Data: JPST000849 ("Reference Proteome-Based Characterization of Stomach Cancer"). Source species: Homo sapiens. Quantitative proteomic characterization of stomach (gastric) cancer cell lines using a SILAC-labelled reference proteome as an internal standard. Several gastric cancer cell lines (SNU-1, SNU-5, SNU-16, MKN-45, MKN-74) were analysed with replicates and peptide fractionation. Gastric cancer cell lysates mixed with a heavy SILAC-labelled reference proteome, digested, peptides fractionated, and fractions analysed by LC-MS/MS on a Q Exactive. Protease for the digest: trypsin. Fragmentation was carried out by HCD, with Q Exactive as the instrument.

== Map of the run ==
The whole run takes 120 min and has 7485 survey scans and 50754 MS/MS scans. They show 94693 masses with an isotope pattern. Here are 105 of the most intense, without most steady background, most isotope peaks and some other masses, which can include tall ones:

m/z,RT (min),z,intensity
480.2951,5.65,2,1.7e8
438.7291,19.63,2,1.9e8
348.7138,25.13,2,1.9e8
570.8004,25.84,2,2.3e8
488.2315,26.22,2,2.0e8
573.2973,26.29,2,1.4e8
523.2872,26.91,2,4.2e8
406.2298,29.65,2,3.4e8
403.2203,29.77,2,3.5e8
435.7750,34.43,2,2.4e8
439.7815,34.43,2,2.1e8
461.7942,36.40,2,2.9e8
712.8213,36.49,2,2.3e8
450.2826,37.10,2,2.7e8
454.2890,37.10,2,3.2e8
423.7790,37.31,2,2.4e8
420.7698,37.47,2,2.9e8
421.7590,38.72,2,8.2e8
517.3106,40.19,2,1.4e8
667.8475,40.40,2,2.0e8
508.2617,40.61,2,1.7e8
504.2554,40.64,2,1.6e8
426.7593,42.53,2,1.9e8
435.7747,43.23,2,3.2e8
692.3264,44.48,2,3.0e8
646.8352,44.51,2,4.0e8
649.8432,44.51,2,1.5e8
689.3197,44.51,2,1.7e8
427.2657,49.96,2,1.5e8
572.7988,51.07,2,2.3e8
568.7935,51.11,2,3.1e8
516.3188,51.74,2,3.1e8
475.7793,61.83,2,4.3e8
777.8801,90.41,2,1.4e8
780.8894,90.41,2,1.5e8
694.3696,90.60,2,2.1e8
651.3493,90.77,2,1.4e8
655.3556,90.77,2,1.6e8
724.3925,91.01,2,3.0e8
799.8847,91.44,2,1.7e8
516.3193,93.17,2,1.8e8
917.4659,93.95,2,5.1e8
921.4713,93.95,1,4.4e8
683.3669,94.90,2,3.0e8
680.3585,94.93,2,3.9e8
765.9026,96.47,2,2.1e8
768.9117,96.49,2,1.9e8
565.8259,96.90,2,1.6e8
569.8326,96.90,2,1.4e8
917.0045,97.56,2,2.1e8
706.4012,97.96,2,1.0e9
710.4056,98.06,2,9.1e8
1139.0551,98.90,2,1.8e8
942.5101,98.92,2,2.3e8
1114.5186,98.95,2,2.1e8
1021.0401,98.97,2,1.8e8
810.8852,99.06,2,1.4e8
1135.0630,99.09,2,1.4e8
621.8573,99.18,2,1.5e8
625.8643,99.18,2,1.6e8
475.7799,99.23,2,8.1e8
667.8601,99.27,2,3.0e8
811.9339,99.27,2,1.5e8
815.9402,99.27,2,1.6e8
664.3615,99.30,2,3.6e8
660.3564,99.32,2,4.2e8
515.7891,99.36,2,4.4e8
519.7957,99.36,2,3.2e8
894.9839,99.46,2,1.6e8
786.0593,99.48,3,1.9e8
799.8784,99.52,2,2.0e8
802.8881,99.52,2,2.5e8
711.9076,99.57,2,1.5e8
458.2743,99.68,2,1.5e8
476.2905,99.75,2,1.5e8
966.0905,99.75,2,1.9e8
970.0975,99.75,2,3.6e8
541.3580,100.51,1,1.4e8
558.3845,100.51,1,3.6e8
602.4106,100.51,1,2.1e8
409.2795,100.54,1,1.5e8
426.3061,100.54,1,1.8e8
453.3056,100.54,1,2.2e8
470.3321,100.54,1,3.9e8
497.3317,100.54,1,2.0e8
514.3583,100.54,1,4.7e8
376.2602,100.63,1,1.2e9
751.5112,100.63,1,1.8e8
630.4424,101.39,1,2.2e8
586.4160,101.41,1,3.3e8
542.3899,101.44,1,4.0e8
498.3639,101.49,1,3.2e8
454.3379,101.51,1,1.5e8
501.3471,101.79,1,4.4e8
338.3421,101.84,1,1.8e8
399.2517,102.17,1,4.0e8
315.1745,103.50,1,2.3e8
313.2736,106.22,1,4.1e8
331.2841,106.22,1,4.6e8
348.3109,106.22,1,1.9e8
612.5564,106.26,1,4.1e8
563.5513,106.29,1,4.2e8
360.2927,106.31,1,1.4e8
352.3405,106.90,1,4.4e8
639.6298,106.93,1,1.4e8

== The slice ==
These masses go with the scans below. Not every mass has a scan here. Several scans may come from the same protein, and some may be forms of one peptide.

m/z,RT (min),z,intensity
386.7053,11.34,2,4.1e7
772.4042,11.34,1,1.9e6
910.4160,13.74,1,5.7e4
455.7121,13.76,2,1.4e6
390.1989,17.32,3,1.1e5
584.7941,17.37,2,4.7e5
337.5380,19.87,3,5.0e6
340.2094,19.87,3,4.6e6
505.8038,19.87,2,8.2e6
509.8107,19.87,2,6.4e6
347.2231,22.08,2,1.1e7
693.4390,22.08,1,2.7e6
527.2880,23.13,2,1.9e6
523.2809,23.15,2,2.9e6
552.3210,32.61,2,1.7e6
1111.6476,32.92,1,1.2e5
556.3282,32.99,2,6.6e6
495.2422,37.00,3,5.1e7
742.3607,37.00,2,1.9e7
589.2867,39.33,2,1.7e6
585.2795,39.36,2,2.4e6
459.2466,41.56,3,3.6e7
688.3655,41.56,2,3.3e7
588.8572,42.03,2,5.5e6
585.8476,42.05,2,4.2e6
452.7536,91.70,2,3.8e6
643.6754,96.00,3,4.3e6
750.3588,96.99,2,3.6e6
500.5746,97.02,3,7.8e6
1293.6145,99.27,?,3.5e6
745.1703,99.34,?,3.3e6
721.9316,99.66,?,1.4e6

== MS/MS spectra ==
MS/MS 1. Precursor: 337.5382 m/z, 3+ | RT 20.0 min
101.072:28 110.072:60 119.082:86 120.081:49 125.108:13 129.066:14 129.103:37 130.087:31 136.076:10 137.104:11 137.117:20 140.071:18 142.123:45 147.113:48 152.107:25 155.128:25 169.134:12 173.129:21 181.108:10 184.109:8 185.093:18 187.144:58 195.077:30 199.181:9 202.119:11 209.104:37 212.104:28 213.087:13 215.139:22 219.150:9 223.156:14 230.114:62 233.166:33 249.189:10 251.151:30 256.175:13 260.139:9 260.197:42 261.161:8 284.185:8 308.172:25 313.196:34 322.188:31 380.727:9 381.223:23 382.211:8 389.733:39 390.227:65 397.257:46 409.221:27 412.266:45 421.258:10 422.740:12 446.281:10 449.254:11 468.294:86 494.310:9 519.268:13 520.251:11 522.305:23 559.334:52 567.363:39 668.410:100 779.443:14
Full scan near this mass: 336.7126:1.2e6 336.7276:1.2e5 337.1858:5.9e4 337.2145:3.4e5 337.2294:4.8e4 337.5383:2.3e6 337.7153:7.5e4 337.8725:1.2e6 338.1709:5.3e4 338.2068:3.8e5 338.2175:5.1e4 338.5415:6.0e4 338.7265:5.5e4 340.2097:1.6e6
Labelled peaks: {"imm Q": 101.072, "imm H": 110.072, "y1-18": 129.103, "y1-17": 130.087, "y1": 147.113, "a2": 187.144, "b2": 215.139, "y2": 260.197, "y5^2": 284.185, "internal VAH": 308.172, "internal AHL": 322.188, "y7-18^2": 389.733, "y7-17^2": 390.227, "y3": 397.257, "internal TVAH": 409.221, "internal VAHL": 421.258, "y4": 468.294, "y5": 567.363, "y6": 668.410, "y7-17": 779.443}
ID: LTQTVAHLK
Posterior probability: 99%
From: Ubiquitin-like protein ISG15 (ISG15, P05161)

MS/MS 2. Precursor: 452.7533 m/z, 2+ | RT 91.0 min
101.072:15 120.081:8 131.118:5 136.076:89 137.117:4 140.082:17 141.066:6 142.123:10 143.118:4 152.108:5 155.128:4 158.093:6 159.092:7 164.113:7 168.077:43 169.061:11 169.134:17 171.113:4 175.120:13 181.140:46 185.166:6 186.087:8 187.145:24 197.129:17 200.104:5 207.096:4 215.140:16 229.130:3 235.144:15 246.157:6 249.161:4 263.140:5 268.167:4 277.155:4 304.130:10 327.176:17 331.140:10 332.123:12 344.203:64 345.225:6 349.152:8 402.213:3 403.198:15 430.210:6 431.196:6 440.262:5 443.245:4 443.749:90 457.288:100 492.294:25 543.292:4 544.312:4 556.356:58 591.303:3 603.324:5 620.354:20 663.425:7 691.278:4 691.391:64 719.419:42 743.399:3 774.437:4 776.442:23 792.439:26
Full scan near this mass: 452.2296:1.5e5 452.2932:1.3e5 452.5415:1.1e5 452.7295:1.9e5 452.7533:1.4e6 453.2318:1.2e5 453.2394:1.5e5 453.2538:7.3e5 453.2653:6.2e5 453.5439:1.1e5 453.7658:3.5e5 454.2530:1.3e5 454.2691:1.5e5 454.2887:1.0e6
Labelled peaks: {"a1": 101.072, "imm Y": 136.076, "a2": 158.093, "y1-17": 164.113, "b2-18": 168.077, "b2-17": 169.061, "y1": 181.140, "b2": 186.087, "internal YV-28": 235.144, "internal IY-28": 249.161, "internal YV": 263.140, "internal IY": 277.155, "y2-17": 327.176, "b3-18": 331.140, "b3-17": 332.123, "y2": 344.203, "b3": 349.152, "b4-18": 430.210, "b4-17": 431.196, "y3-17": 440.262, "precursor-18^2": 443.749, "y3": 457.288, "b5-18": 543.292, "y4": 556.356, "y5": 719.419, "y6": 776.442}
ID: QGYVIYR[Label:13C(6)]
Posterior probability: 99%
From: Large ribosomal subunit protein eL15 (RPL15, P61313)

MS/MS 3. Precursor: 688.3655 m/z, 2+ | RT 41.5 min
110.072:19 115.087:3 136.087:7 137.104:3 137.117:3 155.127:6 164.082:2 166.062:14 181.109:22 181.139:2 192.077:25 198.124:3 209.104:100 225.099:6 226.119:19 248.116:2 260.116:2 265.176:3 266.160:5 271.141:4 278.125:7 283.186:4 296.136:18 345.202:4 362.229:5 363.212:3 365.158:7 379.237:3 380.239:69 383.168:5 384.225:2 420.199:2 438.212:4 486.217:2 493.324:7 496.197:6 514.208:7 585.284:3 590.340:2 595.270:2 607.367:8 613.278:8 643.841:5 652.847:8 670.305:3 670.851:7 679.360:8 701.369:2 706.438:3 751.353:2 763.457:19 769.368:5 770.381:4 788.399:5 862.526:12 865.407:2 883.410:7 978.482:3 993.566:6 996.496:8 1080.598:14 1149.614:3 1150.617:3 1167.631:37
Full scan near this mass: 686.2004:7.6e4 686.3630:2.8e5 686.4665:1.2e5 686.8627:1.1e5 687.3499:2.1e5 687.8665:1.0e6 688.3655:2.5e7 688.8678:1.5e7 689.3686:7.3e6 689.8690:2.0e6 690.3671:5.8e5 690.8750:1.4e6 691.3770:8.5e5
Labelled peaks: {"imm H": 110.072, "y1-18": 137.117, "y1": 155.127, "a2": 181.109, "internal PQ-28": 198.124, "b2": 209.104, "internal HS": 225.099, "internal PQ": 226.119, "y2-18": 265.176, "y2-17": 266.160, "internal GVN": 271.141, "b3-18": 278.125, "y2": 283.186, "b3": 296.136, "y3-18": 362.229, "y3-17": 363.212, "b4-18": 365.158, "y3": 380.239, "b4": 383.168, "internal GVNL": 384.225, "a5": 486.217, "y4": 493.324, "b5-18": 496.197, "b5": 514.208, "a6": 585.284, "y5-17": 590.340, "b6-18": 595.270, "y5": 607.367, "b6": 613.278, "y12-18^2": 643.841, "y12^2": 652.847, "b7": 670.305, "precursor-18^2": 679.360, "y6": 706.438, "b8-18": 751.353, "y7": 763.457, "b8": 769.368, "y8": 862.526, "b9-18": 865.407, "b9": 883.410, "b10-18": 978.482, "y9": 993.566, "b10": 996.496, "y10": 1080.598, "y11-18": 1149.614, "y11-18 13C": 1150.617, "y11": 1167.631}
ID: AHSSMVGVNLPQK[Label:13C(6)15N(2)]
Posterior probability: 99%
From: Phosphoglycerate kinase 1 (PGK1, P00558)

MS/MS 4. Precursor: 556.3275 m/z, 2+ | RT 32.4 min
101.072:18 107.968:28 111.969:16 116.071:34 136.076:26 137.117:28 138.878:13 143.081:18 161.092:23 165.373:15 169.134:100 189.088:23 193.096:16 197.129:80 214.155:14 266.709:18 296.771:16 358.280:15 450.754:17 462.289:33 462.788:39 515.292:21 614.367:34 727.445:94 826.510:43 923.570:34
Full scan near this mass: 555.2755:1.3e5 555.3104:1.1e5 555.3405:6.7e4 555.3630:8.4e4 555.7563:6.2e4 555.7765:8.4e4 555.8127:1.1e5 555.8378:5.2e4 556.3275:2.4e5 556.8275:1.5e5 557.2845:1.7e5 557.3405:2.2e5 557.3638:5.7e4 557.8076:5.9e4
Labelled peaks: {"y1-18": 137.117, "a2": 161.092, "b2": 189.088, "y9^2": 462.289, "y9^2 13C": 462.788, "y5": 515.292, "y6": 614.367, "y7": 727.445, "y8": 826.510, "y9": 923.570}
ID: STPVIVSATTK[Label:13C(6)15N(2)]
Posterior probability: 99%
From: A-kinase anchor protein 12 (AKAP12, Q02952)

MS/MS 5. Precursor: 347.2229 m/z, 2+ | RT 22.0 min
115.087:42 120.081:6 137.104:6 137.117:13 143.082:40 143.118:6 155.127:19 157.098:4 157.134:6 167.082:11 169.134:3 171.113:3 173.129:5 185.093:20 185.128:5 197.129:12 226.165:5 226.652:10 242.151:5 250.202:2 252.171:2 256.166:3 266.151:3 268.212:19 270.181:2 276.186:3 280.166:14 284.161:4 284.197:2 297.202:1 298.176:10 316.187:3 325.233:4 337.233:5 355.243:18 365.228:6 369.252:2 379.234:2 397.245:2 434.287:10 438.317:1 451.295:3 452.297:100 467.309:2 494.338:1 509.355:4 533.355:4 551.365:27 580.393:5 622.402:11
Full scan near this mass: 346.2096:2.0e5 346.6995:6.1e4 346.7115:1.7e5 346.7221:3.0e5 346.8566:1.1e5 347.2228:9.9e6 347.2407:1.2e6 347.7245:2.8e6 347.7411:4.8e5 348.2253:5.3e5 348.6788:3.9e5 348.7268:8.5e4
Labelled peaks: {"a2": 115.087, "y1-18": 137.117, "b2": 143.082, "internal AV-28": 143.118, "y1": 155.127, "internal PS-28": 157.098, "internal PS-18": 167.082, "internal VP-28": 169.134, "internal AV": 171.113, "internal PS": 185.093, "internal VP": 197.129, "y4^2": 226.652, "b3": 242.151, "y2-18": 250.202, "internal VPS-18": 266.151, "y2": 268.212, "y5^2": 276.186, "internal PSI-18": 280.166, "internal VPS": 284.161, "internal PSI": 298.176, "y3-18": 337.233, "y3": 355.243, "internal VPSI": 397.245, "y4-18": 434.287, "y4": 452.297, "y5-18": 533.355, "y5": 551.365, "y6": 622.402}
ID: AAVPSIK[Label:13C(6)15N(2)]
Posterior probability: 99%
From: Phosphoglycerate kinase 1 (PGK1, P00558)

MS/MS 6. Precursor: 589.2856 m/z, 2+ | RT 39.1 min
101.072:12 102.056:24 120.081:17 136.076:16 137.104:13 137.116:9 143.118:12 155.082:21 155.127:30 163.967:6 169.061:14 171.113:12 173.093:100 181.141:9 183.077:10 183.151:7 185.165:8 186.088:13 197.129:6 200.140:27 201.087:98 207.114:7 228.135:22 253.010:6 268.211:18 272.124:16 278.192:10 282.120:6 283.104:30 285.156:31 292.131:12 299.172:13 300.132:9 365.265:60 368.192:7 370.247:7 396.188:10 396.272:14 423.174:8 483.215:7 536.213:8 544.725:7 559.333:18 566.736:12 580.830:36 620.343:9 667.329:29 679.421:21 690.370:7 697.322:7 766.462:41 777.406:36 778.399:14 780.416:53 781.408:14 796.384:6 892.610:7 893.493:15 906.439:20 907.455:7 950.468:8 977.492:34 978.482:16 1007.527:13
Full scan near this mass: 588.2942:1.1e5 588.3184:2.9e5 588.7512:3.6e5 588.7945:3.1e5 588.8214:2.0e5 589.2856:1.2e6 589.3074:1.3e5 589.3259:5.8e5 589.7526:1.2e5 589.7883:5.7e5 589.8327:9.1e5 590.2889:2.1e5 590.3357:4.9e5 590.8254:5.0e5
Labelled peaks: {"imm Q": 101.072, "imm E": 102.056, "imm Y": 136.076, "y1-18": 137.116, "y1": 155.127, "a2": 173.093, "b2-18": 183.077, "b2": 201.087, "y2": 268.211, "b3": 272.124, "y3": 396.272, "y4": 559.333, "y5": 690.370, "y6": 777.406, "y7": 906.439, "y8": 977.492}
ID: AEAESMYQIK[Label:13C(6)15N(2)]
Posterior probability: 99%
From: Keratin, type II cytoskeletal 8 (KRT8, P05787) (or a close relative)

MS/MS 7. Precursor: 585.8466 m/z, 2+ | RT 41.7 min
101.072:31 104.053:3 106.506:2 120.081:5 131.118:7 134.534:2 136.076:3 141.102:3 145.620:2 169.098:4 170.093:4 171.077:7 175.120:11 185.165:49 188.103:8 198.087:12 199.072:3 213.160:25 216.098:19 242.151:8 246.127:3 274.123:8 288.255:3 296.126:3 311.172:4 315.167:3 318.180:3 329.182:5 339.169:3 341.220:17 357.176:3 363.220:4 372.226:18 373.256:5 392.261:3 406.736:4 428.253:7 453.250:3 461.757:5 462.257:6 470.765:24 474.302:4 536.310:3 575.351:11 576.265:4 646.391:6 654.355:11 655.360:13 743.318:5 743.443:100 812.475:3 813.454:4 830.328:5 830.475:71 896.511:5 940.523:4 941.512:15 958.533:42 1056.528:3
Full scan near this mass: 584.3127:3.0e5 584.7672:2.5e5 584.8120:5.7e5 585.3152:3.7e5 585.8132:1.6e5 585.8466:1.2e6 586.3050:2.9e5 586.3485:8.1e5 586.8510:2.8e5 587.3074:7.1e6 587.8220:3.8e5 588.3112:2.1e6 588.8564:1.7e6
Labelled peaks: {"imm Q": 101.072, "internal PA-28": 141.102, "internal PA": 169.098, "y1": 175.120, "a2": 185.165, "internal QS-28": 188.103, "internal QS-18": 198.087, "b2": 213.160, "internal QS": 216.098, "internal LQ": 242.151, "internal LQS-18": 311.172, "internal LQS": 329.182, "b3": 341.220, "internal SPAT": 357.176, "y7-18^2": 363.220, "y7^2": 372.226, "y3": 373.256, "y8-18^2": 406.736, "b4": 428.253, "y9-18^2": 470.765, "y4": 474.302, "y10^2": 536.310, "y5": 575.351, "y6": 646.391, "y7": 743.443, "y8-17": 813.454, "y8": 830.475, "y9-18": 940.523, "y9-17": 941.512, "y9": 958.533}
ID: VLQSPATTVVR
Posterior probability: 99%
From: Polyribonucleotide nucleotidyltransferase 1, mitochondrial (PNPT1, Q8TCS8)

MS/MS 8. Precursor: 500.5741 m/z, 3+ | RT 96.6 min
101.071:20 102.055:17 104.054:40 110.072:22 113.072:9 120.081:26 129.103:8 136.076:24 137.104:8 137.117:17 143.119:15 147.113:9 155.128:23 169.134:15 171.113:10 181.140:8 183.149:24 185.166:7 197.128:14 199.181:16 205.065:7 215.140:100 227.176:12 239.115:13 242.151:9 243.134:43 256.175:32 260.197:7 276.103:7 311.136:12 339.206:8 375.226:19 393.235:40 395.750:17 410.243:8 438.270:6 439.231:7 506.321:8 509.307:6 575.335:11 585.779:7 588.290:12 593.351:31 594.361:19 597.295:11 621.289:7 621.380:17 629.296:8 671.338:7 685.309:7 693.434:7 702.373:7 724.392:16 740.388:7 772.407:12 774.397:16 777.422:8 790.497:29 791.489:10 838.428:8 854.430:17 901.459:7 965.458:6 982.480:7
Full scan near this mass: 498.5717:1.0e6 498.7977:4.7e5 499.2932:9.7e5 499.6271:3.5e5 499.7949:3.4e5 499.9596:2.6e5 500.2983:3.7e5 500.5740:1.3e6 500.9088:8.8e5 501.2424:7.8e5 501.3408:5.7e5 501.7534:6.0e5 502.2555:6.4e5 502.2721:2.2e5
Labelled peaks: {"imm Q": 101.071, "imm E": 102.055, "imm M": 104.054, "imm H": 110.072, "y1-18": 137.117, "y1": 155.128, "a2": 215.140, "internal HT": 239.115, "b2": 243.134, "y2": 256.175, "internal SGM": 276.103, "y3-18": 375.226, "y3": 393.235, "internal SIHT": 439.231, "y4": 506.321, "y5-18": 575.335, "y10^2": 585.779, "y5": 593.351, "y11-64^2": 597.295, "y11^2": 629.296, "y12-17^2": 685.309, "y6": 740.388, "y7": 854.430, "y8-17": 965.458, "y8": 982.480}
ID: LESGMQNM[Oxidation]SIHTK[Label:13C(6)15N(2)]
Posterior probability: 98%
From: Keratin, type II cytoskeletal 8 (KRT8, P05787) (or a close relative)

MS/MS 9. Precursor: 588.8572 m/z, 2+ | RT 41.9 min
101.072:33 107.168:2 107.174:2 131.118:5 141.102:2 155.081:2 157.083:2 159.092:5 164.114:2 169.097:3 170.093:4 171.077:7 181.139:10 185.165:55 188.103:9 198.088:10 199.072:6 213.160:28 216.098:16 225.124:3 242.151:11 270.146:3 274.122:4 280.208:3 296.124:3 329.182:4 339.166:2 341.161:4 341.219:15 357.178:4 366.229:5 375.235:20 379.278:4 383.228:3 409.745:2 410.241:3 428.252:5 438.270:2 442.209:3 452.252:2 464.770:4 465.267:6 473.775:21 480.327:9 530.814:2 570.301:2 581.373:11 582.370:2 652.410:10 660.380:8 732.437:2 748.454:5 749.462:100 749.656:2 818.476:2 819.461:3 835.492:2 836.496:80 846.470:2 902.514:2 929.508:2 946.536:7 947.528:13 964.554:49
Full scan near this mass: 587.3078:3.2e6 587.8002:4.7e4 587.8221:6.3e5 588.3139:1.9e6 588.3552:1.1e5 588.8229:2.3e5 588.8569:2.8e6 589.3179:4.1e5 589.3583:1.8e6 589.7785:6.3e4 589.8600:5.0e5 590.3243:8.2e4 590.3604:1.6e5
Compared with scan 7, the neutral mass is about 6.02 Da heavier. Shared peaks include scan 7's b2, b3 and b4. Moved by the same mass: that scan's y1 to 181.139, y3 to 379.278, y4 to 480.327, y5 to 581.373, y6 to 652.410.
Labelled peaks: {"imm Q": 101.072, "internal PA-28": 141.102, "y1-17": 164.114, "internal PA": 169.097, "y1": 181.139, "a2": 185.165, "internal QS-28": 188.103, "internal QS-18": 198.088, "b2": 213.160, "internal QS": 216.098, "internal LQ": 242.151, "internal PAT": 270.146, "y2": 280.208, "internal LQS": 329.182, "b3": 341.219, "internal SPAT": 357.178, "y7-18^2": 366.229, "y7^2": 375.235, "y3": 379.278, "y8-18^2": 409.745, "b4-18": 410.241, "b4": 428.252, "y9-18^2": 473.775, "y4": 480.327, "y10-17^2": 530.814, "y5": 581.373, "y6": 652.410, "y7-17": 732.437, "y7": 749.462, "y8": 836.496, "y9-18": 946.536, "y9-17": 947.528, "y9": 964.554}
ID: VLQSPATTVVR[Label:13C(6)]
Posterior probability: 99%
From: Polyribonucleotide nucleotidyltransferase 1, mitochondrial (PNPT1, Q8TCS8)

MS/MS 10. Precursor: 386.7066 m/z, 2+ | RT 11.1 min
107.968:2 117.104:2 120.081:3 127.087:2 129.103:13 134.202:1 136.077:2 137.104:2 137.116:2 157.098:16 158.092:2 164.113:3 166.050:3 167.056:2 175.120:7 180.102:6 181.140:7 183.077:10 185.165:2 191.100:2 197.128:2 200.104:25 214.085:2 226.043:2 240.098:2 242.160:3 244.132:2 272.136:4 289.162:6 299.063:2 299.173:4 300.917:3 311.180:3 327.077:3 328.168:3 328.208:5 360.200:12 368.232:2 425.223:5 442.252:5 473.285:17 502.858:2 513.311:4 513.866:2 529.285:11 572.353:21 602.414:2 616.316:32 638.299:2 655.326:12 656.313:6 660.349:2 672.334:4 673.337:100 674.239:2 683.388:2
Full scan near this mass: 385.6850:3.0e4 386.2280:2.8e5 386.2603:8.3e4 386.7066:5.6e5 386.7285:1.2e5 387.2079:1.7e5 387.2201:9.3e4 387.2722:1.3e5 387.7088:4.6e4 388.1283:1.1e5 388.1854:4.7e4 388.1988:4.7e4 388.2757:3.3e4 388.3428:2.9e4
Labelled peaks: {"imm F": 120.081, "a2": 129.103, "b2": 157.098, "y1-17": 164.113, "y1": 181.140, "b3": 244.132, "y2-17": 311.180, "y6-18^2": 328.168, "y2": 328.208, "y3-17": 425.223, "y3": 442.252, "y4": 529.285, "y5": 616.316, "y6-18": 655.326, "y6-17": 656.313, "y6": 673.337}
ID: VGSSNFR[Label:13C(6)]
Posterior probability: 99%
From: Keratin, type II cytoskeletal 8 (KRT8, P05787) (or a close relative)

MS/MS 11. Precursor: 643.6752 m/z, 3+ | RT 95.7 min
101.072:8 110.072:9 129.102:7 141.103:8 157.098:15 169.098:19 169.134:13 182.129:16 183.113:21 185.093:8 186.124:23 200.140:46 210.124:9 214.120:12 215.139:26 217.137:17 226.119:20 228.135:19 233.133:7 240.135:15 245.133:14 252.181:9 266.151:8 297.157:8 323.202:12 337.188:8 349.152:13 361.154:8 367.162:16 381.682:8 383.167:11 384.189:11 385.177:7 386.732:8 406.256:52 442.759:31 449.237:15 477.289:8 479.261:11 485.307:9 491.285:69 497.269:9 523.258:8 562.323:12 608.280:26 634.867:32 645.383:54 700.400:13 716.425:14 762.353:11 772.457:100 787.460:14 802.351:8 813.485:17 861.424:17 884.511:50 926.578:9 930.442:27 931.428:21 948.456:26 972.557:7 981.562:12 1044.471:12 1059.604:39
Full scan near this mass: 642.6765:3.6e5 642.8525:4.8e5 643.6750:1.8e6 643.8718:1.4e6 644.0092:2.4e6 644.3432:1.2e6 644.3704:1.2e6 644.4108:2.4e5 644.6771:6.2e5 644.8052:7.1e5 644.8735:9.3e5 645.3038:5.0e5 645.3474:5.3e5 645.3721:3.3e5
Labelled peaks: {"imm Q": 101.072, "imm H": 110.072, "internal GV-28": 129.102, "internal PA-28": 141.103, "internal GV": 157.098, "internal PA": 169.098, "internal SP": 185.093, "internal PQ": 226.119, "internal PAA": 240.135, "y2": 252.181, "internal PPA": 266.151, "internal AAPG": 297.157, "internal PPAA": 337.188, "b8^2": 381.682, "b4": 383.167, "y4": 406.256, "y10^2": 442.759, "y5": 477.289, "internal PQPGV": 479.261, "y11^2": 491.285, "b11^2": 523.258, "b6": 608.280, "y7": 645.383, "y8": 716.425, "b8": 762.353, "y9": 787.460, "b9": 861.424, "y10": 884.511, "b10-18": 930.442, "b10-17": 931.428, "b10": 948.456, "y11": 981.562}
ID: GSTHPQPGVSPPAAPAAPGPK[Label:13C(6)15N(2)]
Posterior probability: 99%
From: Glutaminase kidney isoform, mitochondrial (GLS, O94925)

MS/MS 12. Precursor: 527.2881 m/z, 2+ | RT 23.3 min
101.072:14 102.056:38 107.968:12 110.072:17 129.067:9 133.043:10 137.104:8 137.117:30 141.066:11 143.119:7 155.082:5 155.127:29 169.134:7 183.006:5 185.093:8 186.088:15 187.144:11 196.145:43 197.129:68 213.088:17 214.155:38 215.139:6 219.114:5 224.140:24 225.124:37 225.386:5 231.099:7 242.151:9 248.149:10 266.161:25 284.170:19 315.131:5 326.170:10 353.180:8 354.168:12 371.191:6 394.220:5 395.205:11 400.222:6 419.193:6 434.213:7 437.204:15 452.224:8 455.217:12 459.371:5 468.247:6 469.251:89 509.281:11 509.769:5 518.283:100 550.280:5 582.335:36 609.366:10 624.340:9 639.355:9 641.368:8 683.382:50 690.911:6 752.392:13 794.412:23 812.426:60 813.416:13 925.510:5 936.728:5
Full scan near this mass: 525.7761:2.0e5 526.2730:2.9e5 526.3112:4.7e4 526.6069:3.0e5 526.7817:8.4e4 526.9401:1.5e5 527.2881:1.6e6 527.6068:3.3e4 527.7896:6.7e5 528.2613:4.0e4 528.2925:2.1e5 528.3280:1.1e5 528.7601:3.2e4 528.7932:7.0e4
Labelled peaks: {"a1": 101.072, "imm E": 102.056, "y1-18": 137.117, "y1": 155.127, "internal GQ": 186.088, "internal TL-28": 187.144, "internal TL-18": 197.129, "internal ET-18": 213.088, "a2": 214.155, "internal TL": 215.139, "b2-18": 224.140, "b2-17": 225.124, "internal ET": 231.099, "b2": 242.151, "y2-18": 266.161, "y2": 284.170, "internal GQE": 315.131, "b3-18": 353.180, "b3-17": 354.168, "b3": 371.191, "y3-18": 394.220, "y3-17": 395.205, "internal TLGQ": 400.222, "y4-17": 452.224, "b4-17": 455.217, "y4": 469.251, "precursor-18^2": 518.283, "y5": 582.335, "b6-18": 624.340, "y6": 683.382, "b7-18": 752.392, "y7-18": 794.412, "y7": 812.426, "y8": 925.510}
ID: QLETLGQEK[Label:13C(6)15N(2)]
Posterior probability: 99%
From: Keratin, type II cytoskeletal 8 (KRT8, P05787) (or a close relative)

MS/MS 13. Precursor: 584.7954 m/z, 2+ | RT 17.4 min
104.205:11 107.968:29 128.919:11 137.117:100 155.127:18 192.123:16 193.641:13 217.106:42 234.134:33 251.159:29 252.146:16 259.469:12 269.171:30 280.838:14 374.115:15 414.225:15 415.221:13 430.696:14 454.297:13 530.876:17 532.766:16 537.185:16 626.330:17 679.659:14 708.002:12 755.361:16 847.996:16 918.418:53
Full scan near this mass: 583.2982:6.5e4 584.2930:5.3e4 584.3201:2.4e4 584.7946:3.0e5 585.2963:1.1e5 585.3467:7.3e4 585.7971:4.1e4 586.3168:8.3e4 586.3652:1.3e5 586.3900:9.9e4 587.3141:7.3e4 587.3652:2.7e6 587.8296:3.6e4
Labelled peaks: {"y1-18": 137.117, "y1": 155.127, "b2-17": 234.134, "b2": 251.159, "y2-17": 252.146, "y2": 269.171, "b3": 414.225, "internal YEDE": 537.185, "y5": 626.330, "y6": 755.361, "y7": 918.418}
ID: NK[Label:13C(6)15N(2)]YEDEINK[Label:13C(6)15N(2)]
Posterior probability: 99%
From: Keratin, type II cytoskeletal 8 (KRT8, P05787) (or a close relative)

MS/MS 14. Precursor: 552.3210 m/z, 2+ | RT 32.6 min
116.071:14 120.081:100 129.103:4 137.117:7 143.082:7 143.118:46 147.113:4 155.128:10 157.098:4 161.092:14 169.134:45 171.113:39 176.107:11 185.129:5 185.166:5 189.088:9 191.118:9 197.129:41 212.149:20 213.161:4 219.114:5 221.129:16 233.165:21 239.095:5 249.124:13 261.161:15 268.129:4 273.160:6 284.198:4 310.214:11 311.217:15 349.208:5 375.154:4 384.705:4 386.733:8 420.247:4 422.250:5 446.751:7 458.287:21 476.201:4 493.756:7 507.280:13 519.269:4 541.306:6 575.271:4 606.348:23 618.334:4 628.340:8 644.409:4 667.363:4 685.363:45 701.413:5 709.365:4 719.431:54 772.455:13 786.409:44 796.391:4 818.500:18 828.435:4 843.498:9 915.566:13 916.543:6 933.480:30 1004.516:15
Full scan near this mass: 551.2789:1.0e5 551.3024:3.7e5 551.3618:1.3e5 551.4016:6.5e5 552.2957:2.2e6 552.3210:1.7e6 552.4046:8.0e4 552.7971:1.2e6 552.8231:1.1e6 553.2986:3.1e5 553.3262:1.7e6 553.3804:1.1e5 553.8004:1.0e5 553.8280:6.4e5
Relative to scan 4, the neutral mass is about 8.01 Da lighter. The peaks in common include scan 4's b2. Shifted by that mass: that scan's y5 to 507.280, y6 to 606.348, y7 to 719.431, y8 to 818.500.
Labelled peaks: {"y1-18": 129.103, "y1": 147.113, "a2": 161.092, "b2": 189.088, "b3-18": 268.129, "internal PVI": 310.214, "y3": 349.208, "y4": 420.247, "y5": 507.280, "y6": 606.348, "y7": 719.431, "y8": 818.500}
ID: STPVIVSATTK
Posterior probability: 99%
From: A-kinase anchor protein 12 (AKAP12, Q02952)

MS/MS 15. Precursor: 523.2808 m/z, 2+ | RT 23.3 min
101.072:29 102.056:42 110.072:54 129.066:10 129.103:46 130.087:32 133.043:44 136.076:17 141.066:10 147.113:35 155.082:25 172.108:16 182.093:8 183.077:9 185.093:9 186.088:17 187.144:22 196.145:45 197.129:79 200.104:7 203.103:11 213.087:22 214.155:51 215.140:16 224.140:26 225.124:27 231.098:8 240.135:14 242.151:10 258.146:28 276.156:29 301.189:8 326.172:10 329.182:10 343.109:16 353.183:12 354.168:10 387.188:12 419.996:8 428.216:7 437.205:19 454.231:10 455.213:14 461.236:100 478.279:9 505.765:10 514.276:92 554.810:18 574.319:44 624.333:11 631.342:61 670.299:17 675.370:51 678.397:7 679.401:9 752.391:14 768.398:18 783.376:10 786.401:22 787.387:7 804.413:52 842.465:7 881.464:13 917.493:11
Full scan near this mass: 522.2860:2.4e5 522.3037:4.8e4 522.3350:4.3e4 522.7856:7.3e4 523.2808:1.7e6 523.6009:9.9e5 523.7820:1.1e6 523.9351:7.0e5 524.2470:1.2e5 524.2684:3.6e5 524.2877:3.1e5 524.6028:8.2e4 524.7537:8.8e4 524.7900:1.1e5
Against scan 12, the neutral mass is about 8.01 Da lighter. Recurring here: scan 12's b2. Shifted by that mass: scan 12's y1 to 147.113, y2 to 276.156, y4 to 461.236, y5 to 574.319, y6 to 675.370.
Labelled peaks: {"a1": 101.072, "imm E": 102.056, "y1-18": 129.103, "y1-17": 130.087, "y1": 147.113, "internal GQ": 186.088, "internal TL-28": 187.144, "internal TL-18": 197.129, "internal ET-28": 203.103, "internal ET-18": 213.087, "a2": 214.155, "internal TL": 215.140, "b2-18": 224.140, "b2-17": 225.124, "internal ET": 231.098, "b2": 242.151, "y2-18": 258.146, "y2": 276.156, "y6-18^2": 329.182, "b3-18": 353.183, "b3-17": 354.168, "y3-17": 387.188, "internal LGQE": 428.216, "b4-18": 454.231, "b4-17": 455.213, "y4": 461.236, "precursor-18^2": 514.276, "y5": 574.319, "b6-18": 624.333, "y6": 675.370, "b7-18": 752.391, "y7-18": 786.401, "y7-17": 787.387, "y7": 804.413, "y8": 917.493}
ID: QLETLGQEK
Posterior probability: 99%
From: Keratin, type II cytoskeletal 8 (KRT8, P05787) (or a close relative)

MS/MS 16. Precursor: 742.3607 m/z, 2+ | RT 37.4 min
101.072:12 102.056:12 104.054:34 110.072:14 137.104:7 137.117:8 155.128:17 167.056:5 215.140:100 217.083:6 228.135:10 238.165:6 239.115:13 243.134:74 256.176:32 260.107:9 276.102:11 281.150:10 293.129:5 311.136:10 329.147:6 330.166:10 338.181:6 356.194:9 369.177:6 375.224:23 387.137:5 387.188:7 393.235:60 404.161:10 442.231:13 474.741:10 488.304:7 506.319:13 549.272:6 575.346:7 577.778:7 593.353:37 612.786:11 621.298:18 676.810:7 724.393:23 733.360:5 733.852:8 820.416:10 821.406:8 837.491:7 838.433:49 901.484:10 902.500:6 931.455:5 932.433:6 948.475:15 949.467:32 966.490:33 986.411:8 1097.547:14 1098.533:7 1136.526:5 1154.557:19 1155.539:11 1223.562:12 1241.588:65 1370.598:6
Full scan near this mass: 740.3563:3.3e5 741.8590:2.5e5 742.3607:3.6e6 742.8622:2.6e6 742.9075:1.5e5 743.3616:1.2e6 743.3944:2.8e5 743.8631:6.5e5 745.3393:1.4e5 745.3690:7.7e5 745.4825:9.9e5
Compared with scan 8, this peptide measures about 15.99 Da lighter. Shared peaks include scan 8's b2, y1, y2, y3, y4 and y5. Moved by the same mass, divided by the ion's charge: that scan's y6 to 724.393, y7 to 838.433, y8 to 966.490, y10^2 to 577.778, y11^2 to 621.298.
Labelled peaks: {"imm Q": 101.072, "imm E": 102.056, "imm M": 104.054, "imm H": 110.072, "y1-18": 137.117, "y1": 155.128, "a2": 215.140, "internal ES": 217.083, "y2-18": 238.165, "internal HT": 239.115, "b2": 243.134, "y2": 256.176, "internal MQ": 260.107, "internal SGM": 276.102, "b3": 330.166, "internal SIH": 338.181, "b4-18": 369.177, "y3-18": 375.224, "b4": 387.188, "y3": 393.235, "internal SGMQ": 404.161, "y8-18^2": 474.741, "y4-18": 488.304, "y4": 506.319, "y9^2": 549.272, "y5-18": 575.346, "y10^2": 577.778, "y5": 593.353, "y11-17^2": 612.786, "y11^2": 621.298, "y12-18^2": 676.810, "y6": 724.393, "precursor-18^2": 733.360, "precursor-17^2": 733.852, "y7-17": 821.406, "y7": 838.433, "y8-18": 948.475, "y8-17": 949.467, "y8": 966.490, "y10": 1154.557, "y11": 1241.588}
ID: LESGMQNMSIHTK[Label:13C(6)15N(2)]
Posterior probability: 99%
From: Keratin, type II cytoskeletal 8 (KRT8, P05787) (or a close relative)

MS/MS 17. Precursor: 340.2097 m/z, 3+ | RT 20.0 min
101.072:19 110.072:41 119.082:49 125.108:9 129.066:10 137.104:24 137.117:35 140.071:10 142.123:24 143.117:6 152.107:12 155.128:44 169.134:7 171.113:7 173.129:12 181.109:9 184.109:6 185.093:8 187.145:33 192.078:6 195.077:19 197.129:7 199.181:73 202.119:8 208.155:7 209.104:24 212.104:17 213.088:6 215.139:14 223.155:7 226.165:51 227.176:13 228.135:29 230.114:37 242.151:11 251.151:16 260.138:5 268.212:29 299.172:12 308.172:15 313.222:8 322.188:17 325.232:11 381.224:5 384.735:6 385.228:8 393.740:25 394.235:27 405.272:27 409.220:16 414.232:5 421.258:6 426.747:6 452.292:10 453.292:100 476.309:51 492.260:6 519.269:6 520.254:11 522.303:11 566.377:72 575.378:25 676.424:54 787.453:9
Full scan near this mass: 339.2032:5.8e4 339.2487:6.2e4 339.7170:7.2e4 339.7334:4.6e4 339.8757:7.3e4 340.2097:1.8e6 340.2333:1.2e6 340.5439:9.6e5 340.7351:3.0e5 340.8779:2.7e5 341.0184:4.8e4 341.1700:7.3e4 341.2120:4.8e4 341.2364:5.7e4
Relative to scan 1, this peptide measures about 8.01 Da heavier. The peaks in common include scan 1's b2. Shifted by that mass: scan 1's y1 to 155.128, y2 to 268.212, y3 to 405.272, y4 to 476.309, y5 to 575.378.
Labelled peaks: {"imm Q": 101.072, "imm H": 110.072, "y1-18": 137.117, "y1": 155.128, "a2": 187.145, "b2-18": 197.129, "b2": 215.139, "y2": 268.212, "internal VAH": 308.172, "internal AHL": 322.188, "y7-18^2": 393.740, "y7-17^2": 394.235, "y3": 405.272, "internal TVAH": 409.220, "internal VAHL": 421.258, "y4": 476.309, "y5": 575.378, "y6": 676.424, "y7-17": 787.453}
ID: LTQTVAHLK[Label:13C(6)15N(2)]
Posterior probability: 99%
From: Ubiquitin-like protein ISG15 (ISG15, P05161)

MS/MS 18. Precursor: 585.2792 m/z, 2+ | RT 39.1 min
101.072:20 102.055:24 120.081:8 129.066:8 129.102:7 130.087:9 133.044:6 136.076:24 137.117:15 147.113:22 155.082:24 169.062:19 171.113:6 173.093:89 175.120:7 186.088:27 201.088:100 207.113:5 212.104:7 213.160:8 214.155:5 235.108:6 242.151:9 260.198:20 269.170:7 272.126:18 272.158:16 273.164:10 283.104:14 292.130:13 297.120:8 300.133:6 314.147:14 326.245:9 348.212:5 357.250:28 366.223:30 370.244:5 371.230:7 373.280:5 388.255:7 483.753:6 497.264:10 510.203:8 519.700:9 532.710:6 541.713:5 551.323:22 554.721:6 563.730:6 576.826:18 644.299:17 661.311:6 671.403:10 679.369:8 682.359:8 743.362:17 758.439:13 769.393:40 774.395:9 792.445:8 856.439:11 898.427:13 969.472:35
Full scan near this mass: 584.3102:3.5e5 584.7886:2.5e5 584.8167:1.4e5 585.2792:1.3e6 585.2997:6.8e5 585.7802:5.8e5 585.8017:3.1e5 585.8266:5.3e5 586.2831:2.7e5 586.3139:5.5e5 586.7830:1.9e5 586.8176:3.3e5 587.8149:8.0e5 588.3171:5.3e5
Relative to scan 6, the neutral mass is about 8.01 Da lighter. Recurring here: scan 6's b2 and b3. Moved by the same mass: that scan's y1 to 147.113, y2 to 260.198, y3 to 388.255, y4 to 551.323, y5 to 682.359.
Labelled peaks: {"imm Q": 101.072, "imm E": 102.055, "y1-18": 129.102, "y1-17": 130.087, "imm Y": 136.076, "y1": 147.113, "a2": 173.093, "b2": 201.088, "internal QI-28": 214.155, "internal QI": 242.151, "y2": 260.198, "b3": 272.126, "internal YQ": 292.130, "y3-18": 370.244, "y3-17": 371.230, "y3": 388.255, "internal SMYQ": 510.203, "y4": 551.323, "y5": 682.359, "y6": 769.393, "y7": 898.427, "y8": 969.472}
ID: AEAESMYQIK
Posterior probability: 99%
From: Keratin, type II cytoskeletal 8 (KRT8, P05787) (or a close relative)

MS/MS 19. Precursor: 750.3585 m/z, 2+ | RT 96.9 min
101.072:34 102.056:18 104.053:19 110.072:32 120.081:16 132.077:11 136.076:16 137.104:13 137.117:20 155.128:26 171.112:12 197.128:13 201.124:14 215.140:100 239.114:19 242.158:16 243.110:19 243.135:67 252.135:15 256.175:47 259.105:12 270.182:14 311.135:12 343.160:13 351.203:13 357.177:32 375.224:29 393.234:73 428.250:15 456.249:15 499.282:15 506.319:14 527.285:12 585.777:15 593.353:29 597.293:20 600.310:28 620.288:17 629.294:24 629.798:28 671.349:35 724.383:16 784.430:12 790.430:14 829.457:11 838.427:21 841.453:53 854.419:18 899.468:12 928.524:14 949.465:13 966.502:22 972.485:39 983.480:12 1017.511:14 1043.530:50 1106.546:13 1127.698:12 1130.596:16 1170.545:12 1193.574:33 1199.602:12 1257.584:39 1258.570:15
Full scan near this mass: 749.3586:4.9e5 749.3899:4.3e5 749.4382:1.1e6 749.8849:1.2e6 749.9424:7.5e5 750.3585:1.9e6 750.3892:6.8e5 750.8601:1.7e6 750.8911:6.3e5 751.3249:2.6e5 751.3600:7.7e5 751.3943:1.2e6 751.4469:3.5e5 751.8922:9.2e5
Same neutral mass as scan 8, in a different charge state and at about the same time. A modification may sit on another residue here, which would move the fragments between the two sites. Shared peaks include scan 8's b2, y1, y2, y3, y4, y5, y10^2 and y11^2.
Labelled peaks: {"imm Q": 101.072, "imm E": 102.056, "imm M": 104.053, "imm H": 110.072, "y1-18": 137.117, "y1": 155.128, "internal SI": 201.124, "a2": 215.140, "internal HT": 239.114, "internal QN": 243.110, "b2": 243.135, "y2": 256.175, "y3-18": 375.224, "y3": 393.234, "y4": 506.319, "y10^2": 585.777, "y5": 593.353, "y11-64^2": 597.293, "y11-18^2": 620.288, "y11^2": 629.294, "y11^2 13C": 629.798, "y6": 724.383, "y7": 838.427, "y8-17": 949.465, "y8": 966.502, "y10-64": 1106.546, "y10": 1170.545, "y11": 1257.584}
ID: LESGM[Oxidation]QNMSIHTK[Label:13C(6)15N(2)]
Posterior probability: 99%
From: Keratin, type II cytoskeletal 8 (KRT8, P05787) (or a close relative)

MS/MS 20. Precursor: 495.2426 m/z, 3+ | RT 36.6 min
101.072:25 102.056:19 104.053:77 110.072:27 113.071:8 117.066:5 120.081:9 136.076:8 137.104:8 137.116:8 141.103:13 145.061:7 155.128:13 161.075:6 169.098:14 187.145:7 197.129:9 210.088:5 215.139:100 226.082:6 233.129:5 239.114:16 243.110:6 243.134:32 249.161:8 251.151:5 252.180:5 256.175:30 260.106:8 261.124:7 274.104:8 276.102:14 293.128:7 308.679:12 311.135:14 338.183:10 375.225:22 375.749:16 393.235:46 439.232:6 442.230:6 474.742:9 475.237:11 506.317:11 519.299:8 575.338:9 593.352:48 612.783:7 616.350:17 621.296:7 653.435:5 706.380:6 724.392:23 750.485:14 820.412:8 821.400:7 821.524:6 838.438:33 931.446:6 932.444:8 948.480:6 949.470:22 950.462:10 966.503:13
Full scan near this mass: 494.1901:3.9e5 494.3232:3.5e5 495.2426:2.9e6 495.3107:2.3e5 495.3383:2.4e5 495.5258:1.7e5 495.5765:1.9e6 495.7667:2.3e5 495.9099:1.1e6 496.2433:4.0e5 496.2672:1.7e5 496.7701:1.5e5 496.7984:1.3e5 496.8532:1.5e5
The same neutral mass as scan 16, at another charge. The peaks in common include that scan's y2, y3, y4, y5, y6, y7, y8 and y11^2.
Labelled peaks: {"imm Q": 101.072, "imm E": 102.056, "imm M": 104.053, "imm H": 110.072, "internal SG-28": 117.066, "y1-18": 137.116, "internal SG": 145.061, "y1": 155.128, "a2": 215.139, "internal HT": 239.114, "internal QN": 243.110, "b2": 243.134, "internal IH": 251.151, "y2": 256.175, "internal MQ": 260.106, "internal ESG": 274.104, "internal SGM": 276.102, "internal SIH": 338.183, "y3-18": 375.225, "y3": 393.235, "internal SIHT": 439.232, "y8-18^2": 474.742, "y8-17^2": 475.237, "y4": 506.317, "y5-18": 575.338, "y5": 593.352, "y11-17^2": 612.783, "y11^2": 621.296, "y6-18": 706.380, "y6": 724.392, "y7": 838.438, "y8-18": 948.480, "y8-17": 949.470, "y8": 966.503}
ID: LESGMQNMSIHTK[Label:13C(6)15N(2)]
Posterior probability: 99%
From: Keratin, type II cytoskeletal 8 (KRT8, P05787) (or a close relative)

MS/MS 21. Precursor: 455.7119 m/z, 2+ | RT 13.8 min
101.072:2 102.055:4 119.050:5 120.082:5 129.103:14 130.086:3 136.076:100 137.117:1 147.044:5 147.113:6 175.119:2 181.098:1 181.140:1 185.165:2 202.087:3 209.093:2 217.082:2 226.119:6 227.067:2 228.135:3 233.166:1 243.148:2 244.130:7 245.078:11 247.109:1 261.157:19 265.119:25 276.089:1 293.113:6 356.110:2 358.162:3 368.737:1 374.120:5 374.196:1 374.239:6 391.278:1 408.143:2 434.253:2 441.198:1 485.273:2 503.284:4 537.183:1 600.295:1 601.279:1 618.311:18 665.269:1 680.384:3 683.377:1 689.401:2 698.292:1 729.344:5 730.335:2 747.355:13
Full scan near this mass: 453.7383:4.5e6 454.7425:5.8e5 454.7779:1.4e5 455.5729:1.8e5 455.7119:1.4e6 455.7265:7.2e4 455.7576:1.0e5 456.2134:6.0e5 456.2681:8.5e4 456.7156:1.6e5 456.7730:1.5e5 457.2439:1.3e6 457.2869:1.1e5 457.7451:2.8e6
Labelled peaks: {"imm E": 102.055, "y1-18": 129.103, "y1-17": 130.086, "imm Y": 136.076, "y1": 147.113, "internal ED-28": 217.082, "internal ED-18": 227.067, "internal IN": 228.135, "y2-18": 243.148, "y2-17": 244.130, "internal ED": 245.078, "y2": 261.157, "a2": 265.119, "b2": 293.113, "internal EDE-18": 356.110, "internal DEI": 358.162, "internal EDE": 374.120, "y3": 374.239, "b3": 408.143, "y4-18": 485.273, "y4": 503.284, "b4": 537.183, "y5-18": 600.295, "y5-17": 601.279, "y5": 618.311, "y6-18": 729.344, "y6-17": 730.335, "y6": 747.355}
ID: YEDEINK
Posterior probability: 99%
From: Keratin, type II cytoskeletal 8 (KRT8, P05787) (or a close relative)

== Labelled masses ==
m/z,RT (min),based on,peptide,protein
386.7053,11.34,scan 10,VGSSNFR[Label:13C(6)],KRT8 (or a close relative)
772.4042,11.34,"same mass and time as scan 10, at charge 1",VGSSNFR[Label:13C(6)],KRT8 (or a close relative)
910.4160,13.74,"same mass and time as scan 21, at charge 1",YEDEINK,KRT8 (or a close relative)
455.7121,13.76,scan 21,YEDEINK,KRT8 (or a close relative)
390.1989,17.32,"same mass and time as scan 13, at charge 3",NK[Label:13C(6)15N(2)]YEDEINK[Label:13C(6)15N(2)],KRT8 (or a close relative)
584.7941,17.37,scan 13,NK[Label:13C(6)15N(2)]YEDEINK[Label:13C(6)15N(2)],KRT8 (or a close relative)
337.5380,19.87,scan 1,LTQTVAHLK,ISG15
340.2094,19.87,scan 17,LTQTVAHLK[Label:13C(6)15N(2)],ISG15
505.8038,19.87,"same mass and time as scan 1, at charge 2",LTQTVAHLK,ISG15
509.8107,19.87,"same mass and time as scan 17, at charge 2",LTQTVAHLK[Label:13C(6)15N(2)],ISG15
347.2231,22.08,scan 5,AAVPSIK[Label:13C(6)15N(2)],PGK1
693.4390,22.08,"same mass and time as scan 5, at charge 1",AAVPSIK[Label:13C(6)15N(2)],PGK1
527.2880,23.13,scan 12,QLETLGQEK[Label:13C(6)15N(2)],KRT8 (or a close relative)
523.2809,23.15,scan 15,QLETLGQEK,KRT8 (or a close relative)
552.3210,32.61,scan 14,STPVIVSATTK,AKAP12
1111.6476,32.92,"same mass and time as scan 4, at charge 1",STPVIVSATTK[Label:13C(6)15N(2)],AKAP12
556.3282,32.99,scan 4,STPVIVSATTK[Label:13C(6)15N(2)],AKAP12
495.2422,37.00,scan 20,LESGMQNMSIHTK[Label:13C(6)15N(2)],KRT8 (or a close relative)
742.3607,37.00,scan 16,LESGMQNMSIHTK[Label:13C(6)15N(2)],KRT8 (or a close relative)
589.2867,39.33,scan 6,AEAESMYQIK[Label:13C(6)15N(2)],KRT8 (or a close relative)
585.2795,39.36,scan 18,AEAESMYQIK,KRT8 (or a close relative)
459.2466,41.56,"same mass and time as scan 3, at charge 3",AHSSMVGVNLPQK[Label:13C(6)15N(2)],PGK1
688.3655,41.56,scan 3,AHSSMVGVNLPQK[Label:13C(6)15N(2)],PGK1
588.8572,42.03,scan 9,VLQSPATTVVR[Label:13C(6)],PNPT1
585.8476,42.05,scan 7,VLQSPATTVVR,PNPT1
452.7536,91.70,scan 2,QGYVIYR[Label:13C(6)],RPL15
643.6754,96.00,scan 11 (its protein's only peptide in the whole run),GSTHPQPGVSPPAAPAAPGPK[Label:13C(6)15N(2)],GLS (rests on one peptide)
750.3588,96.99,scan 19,LESGM[Oxidation]QNMSIHTK[Label:13C(6)15N(2)],KRT8 (or a close relative)
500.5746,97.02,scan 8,LESGMQNM[Oxidation]SIHTK[Label:13C(6)15N(2)],KRT8 (or a close relative)
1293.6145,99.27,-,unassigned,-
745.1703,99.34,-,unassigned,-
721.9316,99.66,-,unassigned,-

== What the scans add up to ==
- Scans 3 and 5: 2 peptides of Phosphoglycerate kinase 1 (PGK1, P00558). These scans cover residues 42-48 and 172-184 of its 417 residues.
- Scans 6, 8, 10, 12, 13, 15, 16, 18, 19, 20 and 21: 6 peptides of Keratin, type II cytoskeletal 8 (KRT8, P05787). These scans cover residues 41-47, 150-158, 177-185, 276-285 and 402-414 of its 483 residues. 2 of the peptides could also come from a close relative.